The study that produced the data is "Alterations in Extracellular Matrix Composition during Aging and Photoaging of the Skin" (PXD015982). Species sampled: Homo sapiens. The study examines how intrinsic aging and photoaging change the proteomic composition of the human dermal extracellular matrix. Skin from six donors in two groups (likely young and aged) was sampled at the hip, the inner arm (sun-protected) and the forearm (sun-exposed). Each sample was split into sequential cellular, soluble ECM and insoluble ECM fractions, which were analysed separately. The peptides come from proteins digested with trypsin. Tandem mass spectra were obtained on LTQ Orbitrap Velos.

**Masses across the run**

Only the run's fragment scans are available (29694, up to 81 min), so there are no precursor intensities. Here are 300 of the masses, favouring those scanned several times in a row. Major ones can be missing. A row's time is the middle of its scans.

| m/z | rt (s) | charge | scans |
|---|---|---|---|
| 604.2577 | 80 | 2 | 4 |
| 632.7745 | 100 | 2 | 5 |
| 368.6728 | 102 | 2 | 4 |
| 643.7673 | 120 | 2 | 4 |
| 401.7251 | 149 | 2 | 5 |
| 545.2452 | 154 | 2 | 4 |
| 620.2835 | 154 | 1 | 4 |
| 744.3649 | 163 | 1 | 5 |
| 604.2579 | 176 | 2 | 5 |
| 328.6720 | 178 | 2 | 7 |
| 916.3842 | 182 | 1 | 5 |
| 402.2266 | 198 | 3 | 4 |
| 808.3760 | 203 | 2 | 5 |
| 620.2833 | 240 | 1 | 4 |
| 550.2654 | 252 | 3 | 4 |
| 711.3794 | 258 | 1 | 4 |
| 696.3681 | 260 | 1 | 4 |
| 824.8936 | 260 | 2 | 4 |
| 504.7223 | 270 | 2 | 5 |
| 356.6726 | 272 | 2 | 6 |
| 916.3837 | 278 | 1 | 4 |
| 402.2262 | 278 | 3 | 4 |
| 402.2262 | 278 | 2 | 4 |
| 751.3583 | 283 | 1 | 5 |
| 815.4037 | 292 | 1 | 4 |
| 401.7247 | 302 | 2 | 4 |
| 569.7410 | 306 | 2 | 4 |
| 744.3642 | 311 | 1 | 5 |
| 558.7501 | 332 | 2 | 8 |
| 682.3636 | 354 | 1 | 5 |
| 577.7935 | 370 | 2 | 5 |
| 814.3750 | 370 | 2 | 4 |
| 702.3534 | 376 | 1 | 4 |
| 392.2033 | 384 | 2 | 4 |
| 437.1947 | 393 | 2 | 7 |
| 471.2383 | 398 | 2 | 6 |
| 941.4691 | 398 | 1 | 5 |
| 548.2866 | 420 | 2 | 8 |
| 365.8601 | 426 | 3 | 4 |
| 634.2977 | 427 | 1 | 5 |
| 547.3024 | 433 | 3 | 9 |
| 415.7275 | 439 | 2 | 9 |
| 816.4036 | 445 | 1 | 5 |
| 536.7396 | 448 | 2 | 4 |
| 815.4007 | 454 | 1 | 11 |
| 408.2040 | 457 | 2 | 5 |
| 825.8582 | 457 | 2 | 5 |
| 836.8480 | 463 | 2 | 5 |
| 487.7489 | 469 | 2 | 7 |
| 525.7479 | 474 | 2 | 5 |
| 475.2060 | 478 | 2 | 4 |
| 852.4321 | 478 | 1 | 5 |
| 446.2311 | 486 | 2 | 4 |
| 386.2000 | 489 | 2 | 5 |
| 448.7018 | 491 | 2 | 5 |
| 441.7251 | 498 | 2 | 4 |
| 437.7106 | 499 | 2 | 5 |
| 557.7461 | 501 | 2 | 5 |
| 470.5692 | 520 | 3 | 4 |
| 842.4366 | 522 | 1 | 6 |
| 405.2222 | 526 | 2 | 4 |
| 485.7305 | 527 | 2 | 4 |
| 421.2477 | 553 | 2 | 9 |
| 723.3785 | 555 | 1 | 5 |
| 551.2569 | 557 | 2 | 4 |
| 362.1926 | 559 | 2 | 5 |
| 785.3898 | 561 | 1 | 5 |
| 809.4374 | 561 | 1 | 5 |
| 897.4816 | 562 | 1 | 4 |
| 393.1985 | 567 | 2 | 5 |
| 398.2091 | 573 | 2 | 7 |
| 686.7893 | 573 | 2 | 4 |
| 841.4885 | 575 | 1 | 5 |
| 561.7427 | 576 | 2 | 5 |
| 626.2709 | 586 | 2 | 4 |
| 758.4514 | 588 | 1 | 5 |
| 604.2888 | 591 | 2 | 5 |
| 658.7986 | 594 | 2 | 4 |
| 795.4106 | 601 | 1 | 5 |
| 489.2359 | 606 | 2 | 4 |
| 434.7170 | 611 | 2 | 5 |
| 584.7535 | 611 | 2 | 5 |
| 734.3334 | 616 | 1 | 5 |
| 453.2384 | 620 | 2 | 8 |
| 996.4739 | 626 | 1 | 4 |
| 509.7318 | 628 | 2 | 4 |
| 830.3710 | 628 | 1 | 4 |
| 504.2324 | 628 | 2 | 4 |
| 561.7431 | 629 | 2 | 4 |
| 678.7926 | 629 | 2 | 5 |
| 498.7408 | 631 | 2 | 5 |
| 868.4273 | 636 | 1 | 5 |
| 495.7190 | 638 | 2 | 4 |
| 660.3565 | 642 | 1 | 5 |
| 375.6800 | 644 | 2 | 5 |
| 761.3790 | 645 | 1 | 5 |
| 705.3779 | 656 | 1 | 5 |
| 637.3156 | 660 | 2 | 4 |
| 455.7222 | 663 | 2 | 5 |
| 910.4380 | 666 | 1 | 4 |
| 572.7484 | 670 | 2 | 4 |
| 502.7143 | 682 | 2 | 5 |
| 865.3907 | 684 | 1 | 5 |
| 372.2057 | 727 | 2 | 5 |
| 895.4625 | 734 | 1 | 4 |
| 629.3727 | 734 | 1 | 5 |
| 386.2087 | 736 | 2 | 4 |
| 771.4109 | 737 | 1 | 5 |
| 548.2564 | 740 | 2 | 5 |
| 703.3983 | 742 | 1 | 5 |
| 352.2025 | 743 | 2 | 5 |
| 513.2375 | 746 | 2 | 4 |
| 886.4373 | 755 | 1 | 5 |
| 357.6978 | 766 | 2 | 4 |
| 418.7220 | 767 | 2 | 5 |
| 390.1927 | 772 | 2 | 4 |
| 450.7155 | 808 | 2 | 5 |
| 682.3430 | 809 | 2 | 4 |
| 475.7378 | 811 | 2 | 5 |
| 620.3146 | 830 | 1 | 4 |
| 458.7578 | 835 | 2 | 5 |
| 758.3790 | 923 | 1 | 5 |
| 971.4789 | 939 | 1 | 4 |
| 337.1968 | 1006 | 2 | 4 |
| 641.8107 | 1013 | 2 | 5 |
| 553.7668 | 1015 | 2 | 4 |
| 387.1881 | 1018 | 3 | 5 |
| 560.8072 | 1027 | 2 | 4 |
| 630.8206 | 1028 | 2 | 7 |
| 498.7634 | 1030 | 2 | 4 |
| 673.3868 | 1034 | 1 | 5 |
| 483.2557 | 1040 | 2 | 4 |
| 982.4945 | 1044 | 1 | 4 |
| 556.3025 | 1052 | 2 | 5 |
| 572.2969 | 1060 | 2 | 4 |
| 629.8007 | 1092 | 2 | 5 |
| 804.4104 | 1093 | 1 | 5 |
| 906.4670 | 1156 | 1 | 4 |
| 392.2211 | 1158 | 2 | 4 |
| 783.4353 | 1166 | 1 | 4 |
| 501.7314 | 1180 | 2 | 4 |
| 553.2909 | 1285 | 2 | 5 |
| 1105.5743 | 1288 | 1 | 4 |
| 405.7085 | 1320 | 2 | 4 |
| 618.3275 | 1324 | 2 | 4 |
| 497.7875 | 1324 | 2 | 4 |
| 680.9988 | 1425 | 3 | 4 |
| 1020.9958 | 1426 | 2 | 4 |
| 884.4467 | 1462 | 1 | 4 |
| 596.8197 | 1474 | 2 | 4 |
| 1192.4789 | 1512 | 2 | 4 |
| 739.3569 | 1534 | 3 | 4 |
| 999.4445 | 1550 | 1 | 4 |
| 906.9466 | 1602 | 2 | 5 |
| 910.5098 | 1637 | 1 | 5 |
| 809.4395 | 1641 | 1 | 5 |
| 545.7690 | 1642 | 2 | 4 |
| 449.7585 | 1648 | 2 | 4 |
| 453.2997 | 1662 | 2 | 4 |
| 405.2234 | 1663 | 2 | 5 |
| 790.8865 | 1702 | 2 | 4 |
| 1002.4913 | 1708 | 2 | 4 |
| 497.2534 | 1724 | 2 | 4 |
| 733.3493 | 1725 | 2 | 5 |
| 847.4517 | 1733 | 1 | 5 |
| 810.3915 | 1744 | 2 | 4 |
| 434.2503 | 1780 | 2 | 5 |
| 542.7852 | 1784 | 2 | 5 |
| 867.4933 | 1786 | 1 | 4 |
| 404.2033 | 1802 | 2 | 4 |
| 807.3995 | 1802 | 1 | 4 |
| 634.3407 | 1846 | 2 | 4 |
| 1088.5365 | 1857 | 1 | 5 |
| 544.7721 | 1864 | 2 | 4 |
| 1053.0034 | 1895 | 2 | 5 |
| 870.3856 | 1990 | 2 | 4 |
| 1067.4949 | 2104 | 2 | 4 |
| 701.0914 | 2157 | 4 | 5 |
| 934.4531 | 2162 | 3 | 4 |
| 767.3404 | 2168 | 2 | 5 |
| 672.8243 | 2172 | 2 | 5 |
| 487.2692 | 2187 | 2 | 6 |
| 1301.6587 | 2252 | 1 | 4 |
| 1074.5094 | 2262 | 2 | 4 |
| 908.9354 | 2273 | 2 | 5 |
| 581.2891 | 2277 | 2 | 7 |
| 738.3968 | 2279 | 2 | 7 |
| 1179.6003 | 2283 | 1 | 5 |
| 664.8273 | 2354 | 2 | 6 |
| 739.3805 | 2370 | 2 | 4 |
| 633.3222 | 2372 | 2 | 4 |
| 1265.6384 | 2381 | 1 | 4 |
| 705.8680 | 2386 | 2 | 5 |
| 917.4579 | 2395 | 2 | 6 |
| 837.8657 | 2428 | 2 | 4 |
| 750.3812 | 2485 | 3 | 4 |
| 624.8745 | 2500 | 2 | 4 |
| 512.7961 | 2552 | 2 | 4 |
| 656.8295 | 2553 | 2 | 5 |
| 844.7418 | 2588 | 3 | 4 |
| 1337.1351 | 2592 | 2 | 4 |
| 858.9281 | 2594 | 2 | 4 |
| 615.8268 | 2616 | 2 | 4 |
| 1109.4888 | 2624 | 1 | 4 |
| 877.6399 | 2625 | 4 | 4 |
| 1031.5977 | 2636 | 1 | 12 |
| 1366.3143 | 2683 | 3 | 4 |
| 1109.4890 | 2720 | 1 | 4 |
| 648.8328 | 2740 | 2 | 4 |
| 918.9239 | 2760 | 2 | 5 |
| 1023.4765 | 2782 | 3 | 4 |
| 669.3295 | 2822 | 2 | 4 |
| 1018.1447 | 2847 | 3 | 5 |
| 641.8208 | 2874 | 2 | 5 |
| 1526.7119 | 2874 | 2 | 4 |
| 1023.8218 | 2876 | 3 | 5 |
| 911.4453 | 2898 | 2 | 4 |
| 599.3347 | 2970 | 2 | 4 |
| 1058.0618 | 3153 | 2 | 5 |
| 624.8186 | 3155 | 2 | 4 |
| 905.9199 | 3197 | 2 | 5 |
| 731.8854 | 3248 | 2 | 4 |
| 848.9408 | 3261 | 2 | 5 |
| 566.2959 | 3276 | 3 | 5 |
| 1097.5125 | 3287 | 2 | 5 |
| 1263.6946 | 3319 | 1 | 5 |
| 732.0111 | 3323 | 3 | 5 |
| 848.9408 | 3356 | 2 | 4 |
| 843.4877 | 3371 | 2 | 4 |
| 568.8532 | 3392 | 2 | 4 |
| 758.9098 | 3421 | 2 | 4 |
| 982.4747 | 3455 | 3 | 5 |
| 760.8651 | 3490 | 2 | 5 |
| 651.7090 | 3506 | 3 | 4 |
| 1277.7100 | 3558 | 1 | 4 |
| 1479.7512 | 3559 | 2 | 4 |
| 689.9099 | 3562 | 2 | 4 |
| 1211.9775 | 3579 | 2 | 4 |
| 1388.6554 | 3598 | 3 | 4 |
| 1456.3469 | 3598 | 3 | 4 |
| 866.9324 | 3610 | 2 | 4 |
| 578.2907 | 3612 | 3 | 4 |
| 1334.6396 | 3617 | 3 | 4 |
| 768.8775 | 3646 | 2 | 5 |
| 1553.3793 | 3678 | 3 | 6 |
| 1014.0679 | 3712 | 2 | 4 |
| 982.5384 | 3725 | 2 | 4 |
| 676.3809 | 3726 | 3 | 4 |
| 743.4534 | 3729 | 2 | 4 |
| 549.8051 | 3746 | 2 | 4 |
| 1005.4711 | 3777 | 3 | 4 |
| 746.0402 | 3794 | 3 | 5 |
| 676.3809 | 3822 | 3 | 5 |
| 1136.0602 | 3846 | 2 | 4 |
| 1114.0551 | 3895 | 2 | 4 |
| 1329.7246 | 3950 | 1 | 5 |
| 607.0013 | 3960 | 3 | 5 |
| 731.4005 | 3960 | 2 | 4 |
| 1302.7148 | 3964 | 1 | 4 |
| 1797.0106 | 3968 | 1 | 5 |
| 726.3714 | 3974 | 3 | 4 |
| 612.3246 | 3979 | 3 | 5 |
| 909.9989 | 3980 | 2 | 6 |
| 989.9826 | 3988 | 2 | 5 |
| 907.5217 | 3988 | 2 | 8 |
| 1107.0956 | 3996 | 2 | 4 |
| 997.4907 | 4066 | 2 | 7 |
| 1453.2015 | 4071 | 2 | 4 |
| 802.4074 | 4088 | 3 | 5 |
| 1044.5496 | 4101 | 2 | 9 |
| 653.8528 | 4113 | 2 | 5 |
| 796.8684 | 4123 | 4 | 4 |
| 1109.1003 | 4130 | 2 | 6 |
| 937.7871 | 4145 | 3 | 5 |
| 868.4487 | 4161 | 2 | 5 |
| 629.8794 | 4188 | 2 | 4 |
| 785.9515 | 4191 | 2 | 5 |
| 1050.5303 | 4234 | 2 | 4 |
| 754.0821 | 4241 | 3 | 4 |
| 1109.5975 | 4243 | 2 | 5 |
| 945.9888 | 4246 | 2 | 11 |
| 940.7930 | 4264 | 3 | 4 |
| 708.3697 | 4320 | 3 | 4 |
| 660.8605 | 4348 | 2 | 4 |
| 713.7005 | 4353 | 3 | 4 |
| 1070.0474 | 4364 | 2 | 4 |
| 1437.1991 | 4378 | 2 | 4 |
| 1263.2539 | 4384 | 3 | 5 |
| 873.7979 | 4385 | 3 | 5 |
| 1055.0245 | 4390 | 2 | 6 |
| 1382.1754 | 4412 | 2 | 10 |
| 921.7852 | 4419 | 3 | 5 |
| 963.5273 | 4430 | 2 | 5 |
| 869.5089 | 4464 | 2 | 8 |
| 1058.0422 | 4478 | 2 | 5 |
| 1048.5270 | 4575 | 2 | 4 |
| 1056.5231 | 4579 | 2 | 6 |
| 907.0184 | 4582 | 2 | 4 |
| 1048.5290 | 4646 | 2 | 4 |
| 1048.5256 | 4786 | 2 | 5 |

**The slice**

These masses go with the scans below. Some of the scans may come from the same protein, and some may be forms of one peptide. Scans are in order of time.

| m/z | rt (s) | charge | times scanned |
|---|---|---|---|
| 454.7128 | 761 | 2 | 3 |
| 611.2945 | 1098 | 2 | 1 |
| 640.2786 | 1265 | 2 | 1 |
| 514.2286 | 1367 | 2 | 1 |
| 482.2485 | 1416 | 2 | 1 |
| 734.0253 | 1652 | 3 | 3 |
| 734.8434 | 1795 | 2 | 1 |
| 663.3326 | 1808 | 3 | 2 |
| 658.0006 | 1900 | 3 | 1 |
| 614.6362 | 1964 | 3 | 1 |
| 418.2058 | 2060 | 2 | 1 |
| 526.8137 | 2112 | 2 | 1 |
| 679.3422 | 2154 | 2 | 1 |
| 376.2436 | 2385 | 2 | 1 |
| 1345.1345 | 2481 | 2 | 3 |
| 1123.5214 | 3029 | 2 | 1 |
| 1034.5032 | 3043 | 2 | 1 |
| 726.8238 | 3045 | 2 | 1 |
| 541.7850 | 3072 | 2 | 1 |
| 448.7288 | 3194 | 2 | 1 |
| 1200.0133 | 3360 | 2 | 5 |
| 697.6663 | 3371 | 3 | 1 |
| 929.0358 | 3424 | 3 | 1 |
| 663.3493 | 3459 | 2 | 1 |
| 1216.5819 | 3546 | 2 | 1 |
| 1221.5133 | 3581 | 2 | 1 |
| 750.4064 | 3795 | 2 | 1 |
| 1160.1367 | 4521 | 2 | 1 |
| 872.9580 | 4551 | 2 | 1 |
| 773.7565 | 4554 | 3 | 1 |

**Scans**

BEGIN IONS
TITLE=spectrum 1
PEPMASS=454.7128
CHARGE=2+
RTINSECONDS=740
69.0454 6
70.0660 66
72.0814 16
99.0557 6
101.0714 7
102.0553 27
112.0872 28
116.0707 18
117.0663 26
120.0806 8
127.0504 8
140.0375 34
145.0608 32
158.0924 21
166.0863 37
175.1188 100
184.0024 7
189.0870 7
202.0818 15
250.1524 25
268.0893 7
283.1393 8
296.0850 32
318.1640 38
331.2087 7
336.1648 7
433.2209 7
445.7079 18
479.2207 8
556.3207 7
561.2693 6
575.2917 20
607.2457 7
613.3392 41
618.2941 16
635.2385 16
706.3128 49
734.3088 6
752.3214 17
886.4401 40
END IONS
Best hit: GSEGPQGVR plus a sodium ion in place of a proton (+21.982 Da), site not determined, probability 0.90
Protein: Collagen alpha-1(I) chain (COL1A1, P02452)
Labelled peaks:
70.0660 immonium P
72.0814 immonium V
101.0714 immonium Q
112.0872 immonium R-17
117.0663 a2
127.0504 b2-18
145.0608 b2
158.0924 y1-17
175.1188 y1
268.0893 a3
283.1393 int(GPQ)
296.0850 b3
331.2087 y3
445.7079 precursor-18^2
556.3207 y5
607.2457 a7
613.3392 y6
635.2385 b7
706.3128 a8
734.3088 b8

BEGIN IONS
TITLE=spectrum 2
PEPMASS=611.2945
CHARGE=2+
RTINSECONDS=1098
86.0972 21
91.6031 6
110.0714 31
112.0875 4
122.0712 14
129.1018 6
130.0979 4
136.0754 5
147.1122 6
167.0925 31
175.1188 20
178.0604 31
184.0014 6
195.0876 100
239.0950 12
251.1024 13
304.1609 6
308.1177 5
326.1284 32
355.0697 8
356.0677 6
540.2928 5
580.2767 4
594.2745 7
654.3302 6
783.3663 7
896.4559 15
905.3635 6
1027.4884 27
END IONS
Best hit: GHMLENHVER, probability 0.99
Protein: Inter-alpha-trypsin inhibitor heavy chain H1 (ITIH1, P19827)
Labelled peaks:
86.0972 immonium L/I
110.0714 immonium H
112.0875 immonium R-17
167.0925 a2
175.1188 y1
195.0876 b2
304.1609 y2
308.1177 b3-18
326.1284 b3
540.2928 y4
654.3302 y5
783.3663 y6
896.4559 y7
1027.4884 y8

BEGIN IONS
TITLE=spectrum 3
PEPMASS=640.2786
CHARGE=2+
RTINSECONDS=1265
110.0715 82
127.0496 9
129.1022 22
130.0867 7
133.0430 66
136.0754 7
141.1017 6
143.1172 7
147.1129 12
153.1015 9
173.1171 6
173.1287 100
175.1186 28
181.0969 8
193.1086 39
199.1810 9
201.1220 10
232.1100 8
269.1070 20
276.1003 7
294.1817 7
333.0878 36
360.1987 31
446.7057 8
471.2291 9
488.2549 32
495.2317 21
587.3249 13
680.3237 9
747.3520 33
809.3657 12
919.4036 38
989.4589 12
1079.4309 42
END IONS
Best hit: SIC[Carbamidomethyl]GDC[Carbamidomethyl]VQGQR, probability 0.99
Protein: Collagen alpha-1(XVI) chain (COL16A1, Q07092)
Labelled peaks:
133.0430 immonium C(cam)
173.1287 a2
175.1186 y1
201.1220 b2
333.0878 int(C[Carbamidomethyl]GD)
360.1987 y3
471.2291 y4-17
488.2549 y4
587.3249 y5
747.3520 y6
919.4036 y8
1079.4309 y9

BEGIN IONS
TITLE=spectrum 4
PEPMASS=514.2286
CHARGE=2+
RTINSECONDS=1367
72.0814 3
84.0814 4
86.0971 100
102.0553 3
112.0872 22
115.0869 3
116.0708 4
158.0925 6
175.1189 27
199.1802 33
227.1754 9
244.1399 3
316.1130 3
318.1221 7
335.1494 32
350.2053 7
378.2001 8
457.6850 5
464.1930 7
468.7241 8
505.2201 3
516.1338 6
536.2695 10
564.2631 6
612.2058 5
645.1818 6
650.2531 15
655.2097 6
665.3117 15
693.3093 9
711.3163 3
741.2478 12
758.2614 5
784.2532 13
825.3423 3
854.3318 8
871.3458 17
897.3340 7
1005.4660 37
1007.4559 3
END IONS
Best hit: LLEGEEC[Carbamidomethyl]R, carrying a sodium ion in place of a proton (+21.982 Da) at an undetermined site, probability 0.90
Protein: Keratin, type II cytoskeletal 2 epidermal (KRT2, P35908) (or a close relative)
Labelled peaks:
86.0971 immonium L/I
102.0553 immonium E
112.0872 immonium R-17
158.0925 y1-17
175.1189 y1
199.1802 a2
227.1754 b2
316.1130 int(GEE)
318.1221 y2-17
335.1494 y2
350.2053 a3
378.2001 b3
457.6850 y7^2
464.1930 y3
505.2201 precursor-18^2
536.2695 a5
564.2631 b5
650.2531 y5
665.3117 a6
693.3093 b6
784.2532 y6-17
897.3340 y7-17

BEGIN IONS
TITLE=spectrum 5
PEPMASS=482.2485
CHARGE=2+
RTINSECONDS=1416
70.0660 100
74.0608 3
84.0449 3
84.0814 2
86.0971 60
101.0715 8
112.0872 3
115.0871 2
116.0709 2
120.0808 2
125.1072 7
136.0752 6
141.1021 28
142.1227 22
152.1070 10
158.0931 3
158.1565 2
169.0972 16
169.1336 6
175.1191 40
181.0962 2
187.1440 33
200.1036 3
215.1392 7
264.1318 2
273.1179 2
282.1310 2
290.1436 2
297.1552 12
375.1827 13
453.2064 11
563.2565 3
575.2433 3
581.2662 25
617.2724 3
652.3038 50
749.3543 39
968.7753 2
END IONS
Best hit: LTPAQYDR, probability 0.99
Protein: Periplakin (PPL, O60437)
Labelled peaks:
70.0660 immonium P
74.0608 immonium T
84.0449 immonium Q-17
86.0971 immonium L/I
101.0715 immonium Q
112.0872 immonium R-17
136.0752 immonium Y
141.1021 int(PA-28)
158.0931 y1-17
169.0972 int(PA)
175.1191 y1
187.1440 a2
200.1036 int(AQ)
215.1392 b2
273.1179 y2-17
282.1310 y4-18^2
290.1436 y2
297.1552 int(PAQ)
375.1827 y6^2
453.2064 y3
563.2565 y4-18
575.2433 int(PAQYD)
581.2662 y4
652.3038 y5
749.3543 y6

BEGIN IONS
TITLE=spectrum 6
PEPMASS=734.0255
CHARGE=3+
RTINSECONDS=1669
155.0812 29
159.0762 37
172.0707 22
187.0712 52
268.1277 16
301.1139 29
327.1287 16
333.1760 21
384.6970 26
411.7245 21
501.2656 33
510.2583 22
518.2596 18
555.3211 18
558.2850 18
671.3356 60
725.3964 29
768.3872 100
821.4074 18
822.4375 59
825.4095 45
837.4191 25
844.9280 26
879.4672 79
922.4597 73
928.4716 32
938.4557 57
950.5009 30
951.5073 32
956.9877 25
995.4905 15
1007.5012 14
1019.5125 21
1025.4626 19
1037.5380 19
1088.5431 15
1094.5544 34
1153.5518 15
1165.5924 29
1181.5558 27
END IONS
Best hit: GETGPAGRP[Oxidation]GEVGPPGPP[Oxidation]GPAGEK, probability 0.70; alternatively GETGP[Oxidation]AGRPGEVGPPGPP[Oxidation]GPAGEK, probability 0.05
Protein: Collagen alpha-1(I) chain (COL1A1, P02452), if the peptide is right
Labelled peaks for the leading candidate:
155.0812 int(GP)
159.0762 a2
187.0712 b2
268.1277 int(GPP[Oxidation])
327.1287 b4-18
333.1760 y3
384.6970 y8^2
501.2656 y5
510.2583 y11^2
558.2850 y6
671.3356 y7
768.3872 y8
825.4095 y9
922.4597 y10
928.4716 y20^2
1007.5012 y22^2
1019.5125 y11
1025.4626 b11
1153.5518 a13
1181.5558 b13

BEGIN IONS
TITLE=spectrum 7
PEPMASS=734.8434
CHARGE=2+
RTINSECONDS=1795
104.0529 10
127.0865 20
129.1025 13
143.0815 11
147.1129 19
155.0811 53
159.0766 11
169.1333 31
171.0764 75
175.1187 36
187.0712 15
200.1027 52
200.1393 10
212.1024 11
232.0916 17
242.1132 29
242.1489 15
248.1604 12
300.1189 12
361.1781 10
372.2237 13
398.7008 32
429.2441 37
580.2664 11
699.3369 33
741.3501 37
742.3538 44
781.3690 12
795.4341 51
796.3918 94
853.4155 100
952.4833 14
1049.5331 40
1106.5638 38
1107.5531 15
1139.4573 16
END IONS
Best hit: SGSMGPVGPP[Oxidation]GPAGER, probability 0.65
Protein: Collagen alpha-1(XVI) chain (COL16A1, Q07092), if the peptide is right
Labelled peaks:
104.0529 immonium M
127.0865 int(GP-28)
143.0815 int(P[Oxidation]G-28)
155.0811 int(GP)
159.0766 int(GE-28)
171.0764 int(P[Oxidation]G)
175.1187 y1
187.0712 int(GE)
232.0916 b3
361.1781 y3
398.7008 y8^2
699.3369 y7
796.3918 y8
853.4155 y9
952.4833 y10
1049.5331 y11
1106.5638 y12

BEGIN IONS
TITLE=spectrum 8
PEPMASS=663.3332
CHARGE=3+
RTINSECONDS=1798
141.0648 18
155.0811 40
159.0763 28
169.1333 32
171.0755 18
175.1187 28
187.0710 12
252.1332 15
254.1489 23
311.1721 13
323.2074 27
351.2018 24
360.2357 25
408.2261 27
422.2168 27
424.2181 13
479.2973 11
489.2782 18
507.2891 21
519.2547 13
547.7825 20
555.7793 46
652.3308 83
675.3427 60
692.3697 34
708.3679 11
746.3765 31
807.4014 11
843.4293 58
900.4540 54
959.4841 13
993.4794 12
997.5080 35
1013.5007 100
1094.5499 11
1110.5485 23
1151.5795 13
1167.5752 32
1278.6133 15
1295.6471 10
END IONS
Best hit: GEPGPVGVQGPP[Oxidation]GPAGEEGKR, probability 0.70
Protein: Collagen alpha-1(I) chain (COL1A1, P02452), if the peptide is right
Labelled peaks:
155.0811 int(PG)
159.0763 a2
171.0755 int(P[Oxidation]G)
175.1187 y1
187.0710 b2
252.1332 int(PGP)
254.1489 int(GPV)
311.1721 int(GPVG)
351.2018 int(PGPV)
360.2357 y3
408.2261 int(PGPVG)
422.2168 y8^2
489.2782 y4
507.2891 int(PGPVGV)
519.2547 b6-18
555.7793 y11^2
675.3427 y6
746.3765 y7
843.4293 y8
900.4540 y9
1013.5007 y10
1110.5485 y11
1167.5752 y12
1278.6133 y13-17
1295.6471 y13

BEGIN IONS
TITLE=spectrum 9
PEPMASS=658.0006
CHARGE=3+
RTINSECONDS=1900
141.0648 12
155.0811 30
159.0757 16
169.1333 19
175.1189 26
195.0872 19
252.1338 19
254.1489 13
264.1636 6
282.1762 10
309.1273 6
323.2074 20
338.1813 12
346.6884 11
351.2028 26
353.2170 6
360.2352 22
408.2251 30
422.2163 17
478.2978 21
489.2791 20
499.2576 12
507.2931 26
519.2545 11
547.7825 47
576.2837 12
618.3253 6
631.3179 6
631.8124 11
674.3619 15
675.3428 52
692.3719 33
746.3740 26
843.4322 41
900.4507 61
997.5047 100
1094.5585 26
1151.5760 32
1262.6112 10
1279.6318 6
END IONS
Best hit: GEPGPVGVQGPPGPAGEEGKR, probability 0.99
Protein: Collagen alpha-1(I) chain (COL1A1, P02452)
Labelled peaks:
155.0811 int(PG)
159.0757 a2
175.1189 y1
252.1338 int(PGP)
254.1489 int(GPV)
351.2028 int(PGPV)
353.2170 int(PVGV)
360.2352 y3
408.2251 int(PGPVG)
422.2163 y8^2
489.2791 y4
499.2576 y10^2
507.2931 int(PGPVGV)
519.2545 b6-18
547.7825 y11^2
576.2837 y12^2
618.3253 y5
631.3179 y13-18^2
631.8124 y13-17^2
675.3428 y6
746.3740 y7
843.4322 y8
900.4507 y9
997.5047 y10
1094.5585 y11
1151.5760 y12
1262.6112 y13-17
1279.6318 y13

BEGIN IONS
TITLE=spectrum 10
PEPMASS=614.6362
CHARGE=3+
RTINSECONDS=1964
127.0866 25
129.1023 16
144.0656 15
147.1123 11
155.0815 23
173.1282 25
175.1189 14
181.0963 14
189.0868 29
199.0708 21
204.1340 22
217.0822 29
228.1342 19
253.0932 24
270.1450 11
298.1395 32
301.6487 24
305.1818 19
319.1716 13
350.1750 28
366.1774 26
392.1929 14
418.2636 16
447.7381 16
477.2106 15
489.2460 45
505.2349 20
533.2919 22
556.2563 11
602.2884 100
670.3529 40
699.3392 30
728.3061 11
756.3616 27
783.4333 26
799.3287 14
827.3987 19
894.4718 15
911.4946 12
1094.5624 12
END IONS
Best hit: [Carbamidomethyl]-GPPGPMGPPGLAGPPGESGR, probability 0.35
Protein: Collagen alpha-1(I) chain (COL1A1, P02452), if the peptide is right
Labelled peaks:
175.1189 y1
301.6487 y6^2
319.1716 y3
350.1750 y7^2
366.1774 b4
505.2349 y5
602.2884 y6
699.3392 y7
756.3616 y8
827.3987 y9
1094.5624 y12

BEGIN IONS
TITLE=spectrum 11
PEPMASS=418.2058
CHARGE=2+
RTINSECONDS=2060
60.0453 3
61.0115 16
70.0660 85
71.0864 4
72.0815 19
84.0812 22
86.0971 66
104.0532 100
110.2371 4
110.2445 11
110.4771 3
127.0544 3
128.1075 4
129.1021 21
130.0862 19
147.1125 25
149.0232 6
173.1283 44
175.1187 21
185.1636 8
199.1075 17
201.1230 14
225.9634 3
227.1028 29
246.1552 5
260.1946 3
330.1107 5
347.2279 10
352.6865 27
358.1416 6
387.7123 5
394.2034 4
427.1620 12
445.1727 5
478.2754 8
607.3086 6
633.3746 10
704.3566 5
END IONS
Best hit: MPEMSIK, probability 0.99
Protein: Neuroblast differentiation-associated protein AHNAK (AHNAK, Q09666)
Labelled peaks:
60.0453 immonium S
70.0660 immonium P
84.0812 immonium K-17
86.0971 immonium L/I
104.0532 immonium M
129.1021 y1-18
130.0862 y1-17
147.1125 y1
173.1283 int(SI-28)
199.1075 int(PE-28)
201.1230 int(SI)
227.1028 int(PE)
260.1946 y2
347.2279 y3
352.6865 y6^2
358.1416 b3
445.1727 int(PEMS)
478.2754 y4
607.3086 y5
704.3566 y6

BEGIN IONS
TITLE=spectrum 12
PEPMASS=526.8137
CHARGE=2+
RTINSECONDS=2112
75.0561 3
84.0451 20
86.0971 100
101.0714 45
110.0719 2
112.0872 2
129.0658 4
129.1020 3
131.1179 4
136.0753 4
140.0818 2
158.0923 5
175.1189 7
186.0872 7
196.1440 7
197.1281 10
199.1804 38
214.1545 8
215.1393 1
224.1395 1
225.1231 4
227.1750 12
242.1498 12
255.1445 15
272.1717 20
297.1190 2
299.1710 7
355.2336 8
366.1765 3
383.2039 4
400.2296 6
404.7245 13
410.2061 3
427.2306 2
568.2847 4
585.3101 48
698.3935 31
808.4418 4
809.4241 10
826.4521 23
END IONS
Best hit: LLQLGQQPR, probability 0.99
Protein: Plakophilin-3 (PKP3, Q9Y446)
Labelled peaks:
84.0451 immonium Q-17
86.0971 immonium L/I
101.0714 immonium Q
112.0872 immonium R-17
158.0923 y1-17
175.1189 y1
186.0872 int(GQ)
199.1804 a2
214.1545 int(LQ-28)
227.1750 b2
242.1498 int(LQ)
255.1445 y2-17
272.1717 y2
299.1710 int(QLG)
355.2336 b3
383.2039 y3-17
400.2296 y3
427.2306 int(QLGQ)
568.2847 y5-17
585.3101 y5
698.3935 y6
809.4241 y7-17
826.4521 y7

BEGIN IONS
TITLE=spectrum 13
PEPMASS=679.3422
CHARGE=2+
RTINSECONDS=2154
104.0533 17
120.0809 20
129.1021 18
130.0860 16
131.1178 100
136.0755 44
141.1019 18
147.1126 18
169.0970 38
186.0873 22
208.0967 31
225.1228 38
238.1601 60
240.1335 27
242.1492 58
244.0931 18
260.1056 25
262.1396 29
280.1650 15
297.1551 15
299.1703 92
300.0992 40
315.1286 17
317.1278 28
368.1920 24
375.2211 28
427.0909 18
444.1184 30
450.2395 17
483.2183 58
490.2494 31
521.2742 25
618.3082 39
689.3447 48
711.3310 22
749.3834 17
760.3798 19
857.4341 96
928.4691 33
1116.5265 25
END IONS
Best hit: LQGMAPAAGADLDK, probability 0.99
Protein: Collagen alpha-1(XVII) chain (COL17A1, Q9UMD9)
Labelled peaks:
104.0533 immonium M
129.1021 y1-18
130.0860 y1-17
141.1019 int(AP-28)
147.1126 y1
169.0970 int(AP)
186.0873 int(QG)
225.1228 b2-17
240.1335 int(APA)
242.1492 b2
244.0931 int(GAD)
260.1056 int(GMA)
262.1396 y2
297.1551 int(PAAG)
299.1703 b3
315.1286 int(AGAD)
317.1278 int(QGM)
368.1920 int(PAAGA)
375.2211 y3
483.2183 int(PAAGAD)
490.2494 y4
618.3082 y6
689.3447 y7
760.3798 y8
857.4341 y9
928.4691 y10
1116.5265 y12

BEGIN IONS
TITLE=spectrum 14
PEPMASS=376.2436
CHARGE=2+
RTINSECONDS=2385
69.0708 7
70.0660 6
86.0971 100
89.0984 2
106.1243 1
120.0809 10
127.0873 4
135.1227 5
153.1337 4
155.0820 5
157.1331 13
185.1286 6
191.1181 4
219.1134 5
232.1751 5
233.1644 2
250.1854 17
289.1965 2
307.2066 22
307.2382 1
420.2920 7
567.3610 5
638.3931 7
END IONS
Best hit: ALFAVPK[Label:13C(6)], probability 0.98
Protein: Cleavage and polyadenylation specificity factor subunit 5 (NUDT21, O43809)
Labelled peaks:
70.0660 immonium P
86.0971 immonium L/I
120.0809 immonium F
135.1227 y1-18
153.1337 y1
157.1331 a2
185.1286 b2
191.1181 int(FA-28)
219.1134 int(FA)
232.1751 y2-18
250.1854 y2
420.2920 y4
567.3610 y5

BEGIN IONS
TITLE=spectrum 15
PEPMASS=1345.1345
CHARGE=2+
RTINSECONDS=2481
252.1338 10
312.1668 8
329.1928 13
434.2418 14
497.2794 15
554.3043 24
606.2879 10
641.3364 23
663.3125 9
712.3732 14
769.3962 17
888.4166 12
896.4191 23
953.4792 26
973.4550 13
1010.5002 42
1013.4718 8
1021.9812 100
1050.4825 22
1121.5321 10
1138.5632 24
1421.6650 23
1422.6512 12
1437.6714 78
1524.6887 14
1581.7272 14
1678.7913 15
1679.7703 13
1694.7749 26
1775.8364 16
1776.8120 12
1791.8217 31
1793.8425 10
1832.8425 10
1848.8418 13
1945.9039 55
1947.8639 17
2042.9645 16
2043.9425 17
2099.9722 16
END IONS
Best hit: GFSGLQGPP[Oxidation]GPPGSP[Oxidation]GEQGPSGASGPAGPR, probability 0.40; alternatively GFSGLQGPPGPP[Oxidation]GSP[Oxidation]GEQGPSGASGPAGPR, probability 0.30
Protein: Collagen alpha-1(I) chain (COL1A1, P02452), if the peptide is right
Labelled peaks for the leading candidate:
252.1338 int(GPP)
312.1668 y3-17
329.1928 y3
497.2794 y5
554.3043 y6
641.3364 y7
712.3732 y8
769.3962 y9
888.4166 y20^2
896.4191 b10-18
953.4792 y11
973.4550 y22^2
1010.5002 y12
1013.4718 y23-17^2
1021.9812 y23^2
1050.4825 y24^2
1121.5321 y13-17
1138.5632 y13
1422.6512 b16
1437.6714 y16
1524.6887 y17
1581.7272 y18
1678.7913 y19
1679.7703 b18
1775.8364 y20
1832.8425 y21
1945.9039 y22
2042.9645 y23
2099.9722 y24

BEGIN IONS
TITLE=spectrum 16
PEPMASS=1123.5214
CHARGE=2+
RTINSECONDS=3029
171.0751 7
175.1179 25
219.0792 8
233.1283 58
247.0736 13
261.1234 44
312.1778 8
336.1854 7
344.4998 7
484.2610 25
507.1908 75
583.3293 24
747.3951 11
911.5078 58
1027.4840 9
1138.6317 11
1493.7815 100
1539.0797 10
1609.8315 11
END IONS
Best hit: DMPYMDPSGNNLGTAVVTAHR, probability 0.90
Protein: Collagen alpha-1(VII) chain (COL7A1, Q02388)
Labelled peaks:
175.1179 y1
219.0792 a2
233.1283 int(PY-28)
247.0736 b2
261.1234 int(PY)
312.1778 y2
484.2610 y4
507.1908 b4
583.3293 y5
747.3951 y15^2
911.5078 y9
1138.6317 y11
1493.7815 y15

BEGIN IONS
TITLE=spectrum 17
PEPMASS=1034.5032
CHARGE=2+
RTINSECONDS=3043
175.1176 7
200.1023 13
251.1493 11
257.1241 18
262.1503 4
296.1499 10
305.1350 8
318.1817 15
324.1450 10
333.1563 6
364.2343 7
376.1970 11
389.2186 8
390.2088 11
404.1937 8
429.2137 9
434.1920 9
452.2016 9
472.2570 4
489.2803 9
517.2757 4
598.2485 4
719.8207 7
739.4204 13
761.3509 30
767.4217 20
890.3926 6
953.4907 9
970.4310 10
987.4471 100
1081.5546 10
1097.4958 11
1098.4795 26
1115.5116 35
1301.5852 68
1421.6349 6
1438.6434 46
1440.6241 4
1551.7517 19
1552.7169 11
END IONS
Best hit: AQGFLLHWQPEGGQEQSR, probability 0.99
Protein: Collagen alpha-1(VII) chain (COL7A1, Q02388)
Labelled peaks:
175.1176 y1
200.1023 b2
251.1493 int(LH)
257.1241 b3
262.1503 y2
296.1499 int(HW-28)
318.1817 int(GFL)
324.1450 int(HW)
333.1563 int(QGF)
364.2343 int(LLH)
376.1970 a4
390.2088 y3
404.1937 b4
452.2016 int(HWQ)
489.2803 a5
517.2757 b5
598.2485 int(PEGGQE)
719.8207 y12^2
739.4204 a7
761.3509 y7
767.4217 b7
890.3926 y8
953.4907 b8
987.4471 y9
1081.5546 b9
1097.4958 y10-18
1098.4795 y10-17
1115.5116 y10
1301.5852 y11
1438.6434 y12

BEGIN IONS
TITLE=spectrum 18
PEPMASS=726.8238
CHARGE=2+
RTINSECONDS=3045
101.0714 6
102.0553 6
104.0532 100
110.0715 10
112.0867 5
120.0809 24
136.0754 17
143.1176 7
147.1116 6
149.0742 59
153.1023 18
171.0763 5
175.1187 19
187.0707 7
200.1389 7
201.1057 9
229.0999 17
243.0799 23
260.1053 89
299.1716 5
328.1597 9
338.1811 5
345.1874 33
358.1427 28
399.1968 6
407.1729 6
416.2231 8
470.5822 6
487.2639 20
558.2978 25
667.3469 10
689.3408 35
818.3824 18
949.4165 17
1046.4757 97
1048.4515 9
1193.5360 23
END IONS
Best hit: MQFPMEMAAAP[Oxidation]GR, probability 0.99
Protein: Collagen alpha-1(XVI) chain (COL16A1, Q07092)
Labelled peaks:
101.0714 immonium Q
102.0553 immonium E
104.0532 immonium M
112.0867 immonium R-17
120.0809 immonium F
171.0763 int(P[Oxidation]G)
175.1187 y1
201.1057 int(PM-28)
229.0999 int(PM)
243.0799 b2-17
260.1053 b2
328.1597 y3-17
345.1874 y3
358.1427 int(PME)
399.1968 y4-17
407.1729 b3
416.2231 y4
487.2639 y5
558.2978 y6
689.3408 y7
818.3824 y8
949.4165 y9
1046.4757 y10
1193.5360 y11

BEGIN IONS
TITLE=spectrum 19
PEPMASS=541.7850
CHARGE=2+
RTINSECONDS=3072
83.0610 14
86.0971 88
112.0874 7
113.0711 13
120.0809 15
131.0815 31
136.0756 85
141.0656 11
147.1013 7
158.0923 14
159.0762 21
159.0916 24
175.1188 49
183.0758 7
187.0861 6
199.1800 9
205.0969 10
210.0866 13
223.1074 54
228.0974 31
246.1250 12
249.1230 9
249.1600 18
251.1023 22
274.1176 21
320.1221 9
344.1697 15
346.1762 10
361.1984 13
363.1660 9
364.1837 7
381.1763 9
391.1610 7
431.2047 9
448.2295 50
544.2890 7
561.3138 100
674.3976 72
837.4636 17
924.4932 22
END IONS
Best hit: ASSYILSWR, probability 0.99
Protein: Collagen alpha-1(VII) chain (COL7A1, Q02388)
Labelled peaks:
86.0971 immonium L/I
112.0874 immonium R-17
131.0815 a2
136.0756 immonium Y
141.0656 b2-18
158.0923 y1-17
159.0762 b2
159.0916 immonium W
175.1188 y1
223.1074 int(SY-28)
228.0974 b3-18
246.1250 int(SW-28)
251.1023 int(SY)
274.1176 int(SW)
344.1697 y2-17
346.1762 int(SYI-18)
361.1984 y2
364.1837 int(SYI)
391.1610 b4-18
431.2047 y3-17
448.2295 y3
544.2890 y4-17
561.3138 y4
674.3976 y5
837.4636 y6
924.4932 y7

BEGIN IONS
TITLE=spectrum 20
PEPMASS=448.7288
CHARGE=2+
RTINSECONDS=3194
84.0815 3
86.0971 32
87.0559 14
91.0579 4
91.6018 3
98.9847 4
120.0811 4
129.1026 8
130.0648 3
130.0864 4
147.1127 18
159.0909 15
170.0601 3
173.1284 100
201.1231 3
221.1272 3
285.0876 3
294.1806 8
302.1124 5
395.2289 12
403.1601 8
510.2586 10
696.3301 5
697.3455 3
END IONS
Best hit: SLWDTFK, probability 0.99
Protein: Collagen alpha-5(VI) chain (COL6A5, A8TX70)
Labelled peaks:
84.0815 immonium K-17
86.0971 immonium L/I
120.0811 immonium F
129.1026 y1-18
130.0864 y1-17
147.1127 y1
159.0909 immonium W
173.1284 a2
201.1231 b2
294.1806 y2
302.1124 int(WD)
395.2289 y3
403.1601 int(WDT)
510.2586 y4
696.3301 y5

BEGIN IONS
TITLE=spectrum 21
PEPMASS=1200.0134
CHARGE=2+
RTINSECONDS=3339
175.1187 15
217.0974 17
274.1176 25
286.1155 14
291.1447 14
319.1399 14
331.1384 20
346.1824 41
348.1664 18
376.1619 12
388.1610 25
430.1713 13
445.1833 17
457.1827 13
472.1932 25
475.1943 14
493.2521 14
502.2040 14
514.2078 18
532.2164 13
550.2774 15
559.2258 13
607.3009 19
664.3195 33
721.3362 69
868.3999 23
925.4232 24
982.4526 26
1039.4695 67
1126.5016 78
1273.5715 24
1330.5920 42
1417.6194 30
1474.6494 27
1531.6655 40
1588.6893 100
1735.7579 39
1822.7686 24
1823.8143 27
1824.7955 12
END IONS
Best hit: GGGFGGGSSFGGGSGFSGGGFGGGGFGGGR, probability 0.99
Protein: Keratin, type II cytoskeletal 2 epidermal (KRT2, P35908) (or a close relative)
Labelled peaks:
175.1187 y1
291.1447 a4
319.1399 b4
346.1824 y4
348.1664 a5
376.1619 b5
472.1932 b7-18
493.2521 y5
550.2774 y6
559.2258 b8-18
607.3009 y7
664.3195 y8
721.3362 y9
868.3999 y10
925.4232 y11
982.4526 y12
1039.4695 y13
1126.5016 y14
1273.5715 y15
1330.5920 y16
1417.6194 y17
1474.6494 y18
1531.6655 y19
1588.6893 y20
1735.7579 y21

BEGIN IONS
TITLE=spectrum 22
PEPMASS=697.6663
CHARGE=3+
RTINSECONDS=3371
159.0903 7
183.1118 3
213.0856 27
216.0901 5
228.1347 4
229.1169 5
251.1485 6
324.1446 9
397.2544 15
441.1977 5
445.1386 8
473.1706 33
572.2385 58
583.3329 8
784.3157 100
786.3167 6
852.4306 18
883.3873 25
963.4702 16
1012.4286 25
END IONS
Best hit: M[Oxidation]D[Dehydrated]IDVPDVEVQGPDWHLK, probability 0.20; alternatively M[Oxidation]DID[Dehydrated]VPDVEVQGPDWHLK, probability 0.20
Protein: Neuroblast differentiation-associated protein AHNAK (AHNAK, Q09666), if the peptide is right
Labelled peaks for the leading candidate:
159.0903 immonium W
213.0856 int(PD)
228.1347 int(VQ)
229.1169 int(ID)
251.1485 int(HL)
324.1446 int(WH)
397.2544 y3
441.1977 int(PDVE)
473.1706 b4
572.2385 b5
583.3329 y4
784.3157 b7
852.4306 y7
883.3873 b8
963.4702 y8-17
1012.4286 b9

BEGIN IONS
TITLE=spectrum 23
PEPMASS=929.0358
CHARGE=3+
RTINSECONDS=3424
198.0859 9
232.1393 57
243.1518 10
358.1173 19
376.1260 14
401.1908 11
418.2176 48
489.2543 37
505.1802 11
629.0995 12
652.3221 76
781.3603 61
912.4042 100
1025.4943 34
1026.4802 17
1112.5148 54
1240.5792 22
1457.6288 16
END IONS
Best hit: C[Carbamidomethyl]SQEGGGSGSYEEGC[Carbamidomethyl]QSLMEYAWGR, probability 0.99
Protein: p53 apoptosis effector related to PMP-22 (PERP, Q96FX8)
Labelled peaks:
232.1393 y2
358.1173 b3-18
376.1260 b3
401.1908 y3-17
418.2176 y3
489.2543 y4
505.1802 b4
652.3221 y5
781.3603 y6
912.4042 y7
1025.4943 y8
1112.5148 y9
1240.5792 y10
1457.6288 y12

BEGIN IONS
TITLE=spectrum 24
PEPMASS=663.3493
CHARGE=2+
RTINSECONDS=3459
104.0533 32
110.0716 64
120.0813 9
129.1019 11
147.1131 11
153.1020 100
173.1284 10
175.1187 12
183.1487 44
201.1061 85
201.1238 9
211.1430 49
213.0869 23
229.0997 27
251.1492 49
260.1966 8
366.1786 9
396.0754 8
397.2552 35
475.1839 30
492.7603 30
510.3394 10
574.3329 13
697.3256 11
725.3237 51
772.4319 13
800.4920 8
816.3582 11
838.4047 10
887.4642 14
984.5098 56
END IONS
Best hit: IPMPDFDLHLK, probability 0.99
Protein: Neuroblast differentiation-associated protein AHNAK (AHNAK, Q09666)
Labelled peaks:
104.0533 immonium M
110.0716 immonium H
120.0813 immonium F
129.1019 y1-18
147.1131 y1
183.1487 a2
201.1061 int(PM-28)
211.1430 b2
213.0869 int(PD)
229.0997 int(PM)
251.1492 int(LH)
260.1966 y2
366.1786 int(DLH)
397.2552 y3
475.1839 int(PDFD)
492.7603 y8^2
510.3394 y4
725.3237 int(PDFDLH)
772.4319 y6
816.3582 b7
887.4642 y7
984.5098 y8

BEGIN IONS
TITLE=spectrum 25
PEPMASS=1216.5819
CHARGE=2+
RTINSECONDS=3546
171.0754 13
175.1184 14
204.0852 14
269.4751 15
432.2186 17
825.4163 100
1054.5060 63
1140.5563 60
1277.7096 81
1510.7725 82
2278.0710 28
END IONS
Best hit: GPP[Oxidation]GPP[Oxidation]GASGDGSLLSLDYAELSSR, probability 0.35
Protein: Collagen alpha-1(XVII) chain (COL17A1, Q9UMD9), if the peptide is right
Labelled peaks:
171.0754 int(P[Oxidation]G)
175.1184 y1
825.4163 y7
1054.5060 y21^2
1140.5563 y10
1510.7725 y14
2278.0710 y23

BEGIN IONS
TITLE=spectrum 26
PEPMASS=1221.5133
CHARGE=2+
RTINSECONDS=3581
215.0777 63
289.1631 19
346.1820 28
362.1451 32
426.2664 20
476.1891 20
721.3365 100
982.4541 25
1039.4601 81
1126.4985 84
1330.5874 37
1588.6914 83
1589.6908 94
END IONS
Best hit: [Carbamyl]-GGGFGGGSSFGGGSGFSGGGFGGGGFGGGR, probability 0.40
Protein: Keratin, type II cytoskeletal 2 epidermal (KRT2, P35908) (or a close relative), if the peptide is right
Labelled peaks:
215.0777 b3
289.1631 y3
346.1820 y4
362.1451 b4
476.1891 b6
721.3365 y9
982.4541 y12
1039.4601 y13
1126.4985 y14
1330.5874 y16
1588.6914 y20
1589.6908 y20 isotope

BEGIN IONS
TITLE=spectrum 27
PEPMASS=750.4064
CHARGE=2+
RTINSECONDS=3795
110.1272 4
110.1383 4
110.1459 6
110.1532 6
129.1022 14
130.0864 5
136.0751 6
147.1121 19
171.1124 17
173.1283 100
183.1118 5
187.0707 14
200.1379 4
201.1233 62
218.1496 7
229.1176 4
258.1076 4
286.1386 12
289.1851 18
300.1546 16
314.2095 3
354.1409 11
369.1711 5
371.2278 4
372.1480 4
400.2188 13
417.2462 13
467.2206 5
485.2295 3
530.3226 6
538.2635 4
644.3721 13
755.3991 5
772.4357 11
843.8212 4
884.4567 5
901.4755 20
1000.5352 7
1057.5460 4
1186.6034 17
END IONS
Best hit: SLLGEVEQNLQAAK, probability 0.99
Protein: Periplakin (PPL, O60437)
Labelled peaks:
129.1022 y1-18
130.0864 y1-17
147.1121 y1
171.1124 int(LG)
173.1283 a2
183.1118 b2-18
187.0707 int(GE)
200.1379 y2-18
201.1233 b2
218.1496 y2
229.1176 int(EV)
258.1076 int(EQ)
286.1386 int(GEV)
289.1851 y3
300.1546 int(LGE)
314.2095 b3
354.1409 int(EQN-18)
371.2278 b4
372.1480 int(EQN)
400.2188 y4-17
417.2462 y4
530.3226 y5
644.3721 y6
755.3991 y7-17
772.4357 y7
884.4567 y8-17
901.4755 y8
1000.5352 y9
1186.6034 y11

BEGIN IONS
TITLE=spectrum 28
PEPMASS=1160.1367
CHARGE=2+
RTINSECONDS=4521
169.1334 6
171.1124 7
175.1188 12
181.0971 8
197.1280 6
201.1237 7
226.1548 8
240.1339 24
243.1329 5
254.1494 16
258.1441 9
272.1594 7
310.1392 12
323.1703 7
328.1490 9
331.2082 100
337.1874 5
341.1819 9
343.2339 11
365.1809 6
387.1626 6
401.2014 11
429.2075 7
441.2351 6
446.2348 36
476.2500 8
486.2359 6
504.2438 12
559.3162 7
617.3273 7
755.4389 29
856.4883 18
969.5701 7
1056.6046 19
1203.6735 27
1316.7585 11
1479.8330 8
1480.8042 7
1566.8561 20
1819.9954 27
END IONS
Best hit: VTGLEPGVSYIFSLTPVLDGVR, probability 0.99
Protein: Collagen alpha-1(VII) chain (COL7A1, Q02388)
Labelled peaks:
169.1334 int(PV-28)
171.1124 int(GL)
175.1188 y1
197.1280 int(PV)
201.1237 b2
240.1339 b3-18
243.1329 int(LE)
254.1494 int(PGV)
258.1441 b3
272.1594 int(TGL)
331.2082 y3
341.1819 int(PGVS)
401.2014 int(TGLE)
429.2075 y4-17
446.2348 y4
504.2438 int(PGVSY)
559.3162 y5
617.3273 int(PGVSYI)
755.4389 y7
856.4883 y8
969.5701 y9
1056.6046 y10
1203.6735 y11
1316.7585 y12
1479.8330 y13
1566.8561 y14
1819.9954 y17

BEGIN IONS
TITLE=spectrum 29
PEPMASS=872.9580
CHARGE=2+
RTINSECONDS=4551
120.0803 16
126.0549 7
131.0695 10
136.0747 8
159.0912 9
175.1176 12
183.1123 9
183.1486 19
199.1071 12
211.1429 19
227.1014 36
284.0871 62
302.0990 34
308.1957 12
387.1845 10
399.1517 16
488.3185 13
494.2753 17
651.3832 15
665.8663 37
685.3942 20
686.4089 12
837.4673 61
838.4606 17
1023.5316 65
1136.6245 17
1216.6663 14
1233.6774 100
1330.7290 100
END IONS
Best hit: EGDLPPLWWYIVTR, probability 0.99
Protein: NADH dehydrogenase [ubiquinone] 1 beta subcomplex subunit 9 (NDUFB9, Q9Y6M9)
Labelled peaks:
136.0747 immonium Y
159.0912 immonium W
175.1176 y1
183.1486 int(LP-28)
211.1429 int(LP)
284.0871 b3-18
302.0990 b3
308.1957 int(LPP)
488.3185 y4
494.2753 int(PPLW)
651.3832 y5
665.8663 y10^2
837.4673 y6
1023.5316 y7
1136.6245 y8
1216.6663 y9-17
1233.6774 y9
1330.7290 y10

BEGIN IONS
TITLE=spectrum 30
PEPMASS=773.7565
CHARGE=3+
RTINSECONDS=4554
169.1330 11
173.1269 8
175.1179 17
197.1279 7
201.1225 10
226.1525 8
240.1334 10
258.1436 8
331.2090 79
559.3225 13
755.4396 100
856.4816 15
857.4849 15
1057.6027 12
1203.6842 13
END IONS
The same neutral mass as scan 28, at another charge. The peaks in common include scan 28's b2, b3, y1, y3, y5, y7, y8 and y11.
Best hit: VTGLEPGVSYIFSLTPVLDGVR, probability 0.90
Protein: Collagen alpha-1(VII) chain (COL7A1, Q02388)
Labelled peaks:
169.1330 int(PV-28)
173.1269 a2
175.1179 y1
197.1279 int(PV)
201.1225 b2
240.1334 b3-18
258.1436 b3
331.2090 y3
559.3225 y5
755.4396 y7
856.4816 y8
857.4849 y8 isotope
1203.6842 y11

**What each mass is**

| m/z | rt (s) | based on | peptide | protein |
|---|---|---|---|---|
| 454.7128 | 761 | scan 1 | GSEGPQGVR + a sodium ion in place of a proton (+21.982 Da) (site open) | COL1A1 |
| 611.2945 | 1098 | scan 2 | GHMLENHVER | ITIH1 |
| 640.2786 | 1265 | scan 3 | SIC[Carbamidomethyl]GDC[Carbamidomethyl]VQGQR | COL16A1 |
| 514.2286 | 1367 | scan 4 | LLEGEEC[Carbamidomethyl]R plus a sodium ion in place of a proton (+21.982 Da), site not determined | KRT2 (or a close relative) |
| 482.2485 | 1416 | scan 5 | LTPAQYDR | PPL |
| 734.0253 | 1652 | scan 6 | GETGPAGRP[Oxidation]GEVGPPGPP[Oxidation]GPAGEK (uncertain) | COL1A1, if the peptide is right |
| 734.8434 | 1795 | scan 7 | SGSMGPVGPP[Oxidation]GPAGER (uncertain) | COL16A1, if the peptide is right |
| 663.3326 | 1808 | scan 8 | GEPGPVGVQGPP[Oxidation]GPAGEEGKR (uncertain) | COL1A1, if the peptide is right |
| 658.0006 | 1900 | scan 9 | GEPGPVGVQGPPGPAGEEGKR | COL1A1 |
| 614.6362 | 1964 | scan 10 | [Carbamidomethyl]-GPPGPMGPPGLAGPPGESGR (only a guess) | COL1A1, if the peptide is right |
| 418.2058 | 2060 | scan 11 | MPEMSIK | AHNAK |
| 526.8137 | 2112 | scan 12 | LLQLGQQPR | PKP3 |
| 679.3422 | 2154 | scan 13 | LQGMAPAAGADLDK | COL17A1 |
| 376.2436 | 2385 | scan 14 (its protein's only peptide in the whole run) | ALFAVPK[Label:13C(6)] | NUDT21 (rests on one peptide) |
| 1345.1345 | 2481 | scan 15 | GFSGLQGPP[Oxidation]GPPGSP[Oxidation]GEQGPSGASGPAGPR (only a guess) | COL1A1, if the peptide is right |
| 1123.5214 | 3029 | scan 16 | DMPYMDPSGNNLGTAVVTAHR | COL7A1 |
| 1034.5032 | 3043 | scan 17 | AQGFLLHWQPEGGQEQSR | COL7A1 |
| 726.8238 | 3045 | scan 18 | MQFPMEMAAAP[Oxidation]GR | COL16A1 |
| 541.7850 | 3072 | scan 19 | ASSYILSWR | COL7A1 |
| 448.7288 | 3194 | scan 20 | SLWDTFK | COL6A5 |
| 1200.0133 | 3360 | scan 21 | GGGFGGGSSFGGGSGFSGGGFGGGGFGGGR | KRT2 (or a close relative) |
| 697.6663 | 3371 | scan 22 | M[Oxidation]D[Dehydrated]IDVPDVEVQGPDWHLK (only a guess) | AHNAK, if the peptide is right |
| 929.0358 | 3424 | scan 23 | C[Carbamidomethyl]SQEGGGSGSYEEGC[Carbamidomethyl]QSLMEYAWGR | PERP |
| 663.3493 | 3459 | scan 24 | IPMPDFDLHLK | AHNAK |
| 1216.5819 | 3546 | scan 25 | GPP[Oxidation]GPP[Oxidation]GASGDGSLLSLDYAELSSR (only a guess) | COL17A1, if the peptide is right |
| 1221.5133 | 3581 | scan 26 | [Carbamyl]-GGGFGGGSSFGGGSGFSGGGFGGGGFGGGR (only a guess) | KRT2 (or a close relative), if the peptide is right |
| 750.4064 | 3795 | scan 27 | SLLGEVEQNLQAAK | PPL |
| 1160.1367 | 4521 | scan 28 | VTGLEPGVSYIFSLTPVLDGVR | COL7A1 |
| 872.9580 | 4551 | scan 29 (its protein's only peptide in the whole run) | EGDLPPLWWYIVTR | NDUFB9 (rests on one peptide) |
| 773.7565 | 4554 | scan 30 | VTGLEPGVSYIFSLTPVLDGVR | COL7A1 |

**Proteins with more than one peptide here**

- Scans 1 and 9: 2 peptides of Collagen alpha-1(I) chain (COL1A1, P02452). These scans cover residues 362-370 and 449-469 of its 1464 residues. Scans 6, 8, 10 and 15 may belong here too.
- Scans 3 and 18: 2 peptides of Collagen alpha-1(XVI) chain (COL16A1, Q07092). These scans cover residues 954-964 and 1462-1474 of its 1604 residues. Scan 7 may belong here too.
- Scans 4 and 21: 2 peptides of Keratin, type II cytoskeletal 2 epidermal (KRT2, P35908). These scans cover residues 93-122 and 483-490 of its 639 residues. 1 of the peptides could also come from a close relative. Scan 26 may belong here too.
- Scans 5 and 27: 2 peptides of Periplakin (PPL, O60437). These scans cover residues 667-680 and 1730-1737 of its 1756 residues.
- Scans 11 and 24: 2 peptides of Neuroblast differentiation-associated protein AHNAK (AHNAK, Q09666). These scans cover residues 1441-1447 and 2963-2973 of its 5890 residues. Scan 22 may belong here too.
- Scans 16, 17, 19, 28 and 30: 4 peptides of Collagen alpha-1(VII) chain (COL7A1, Q02388). These scans cover residues 893-910, 982-990, 1015-1036 and 1123-1143 of its 2944 residues.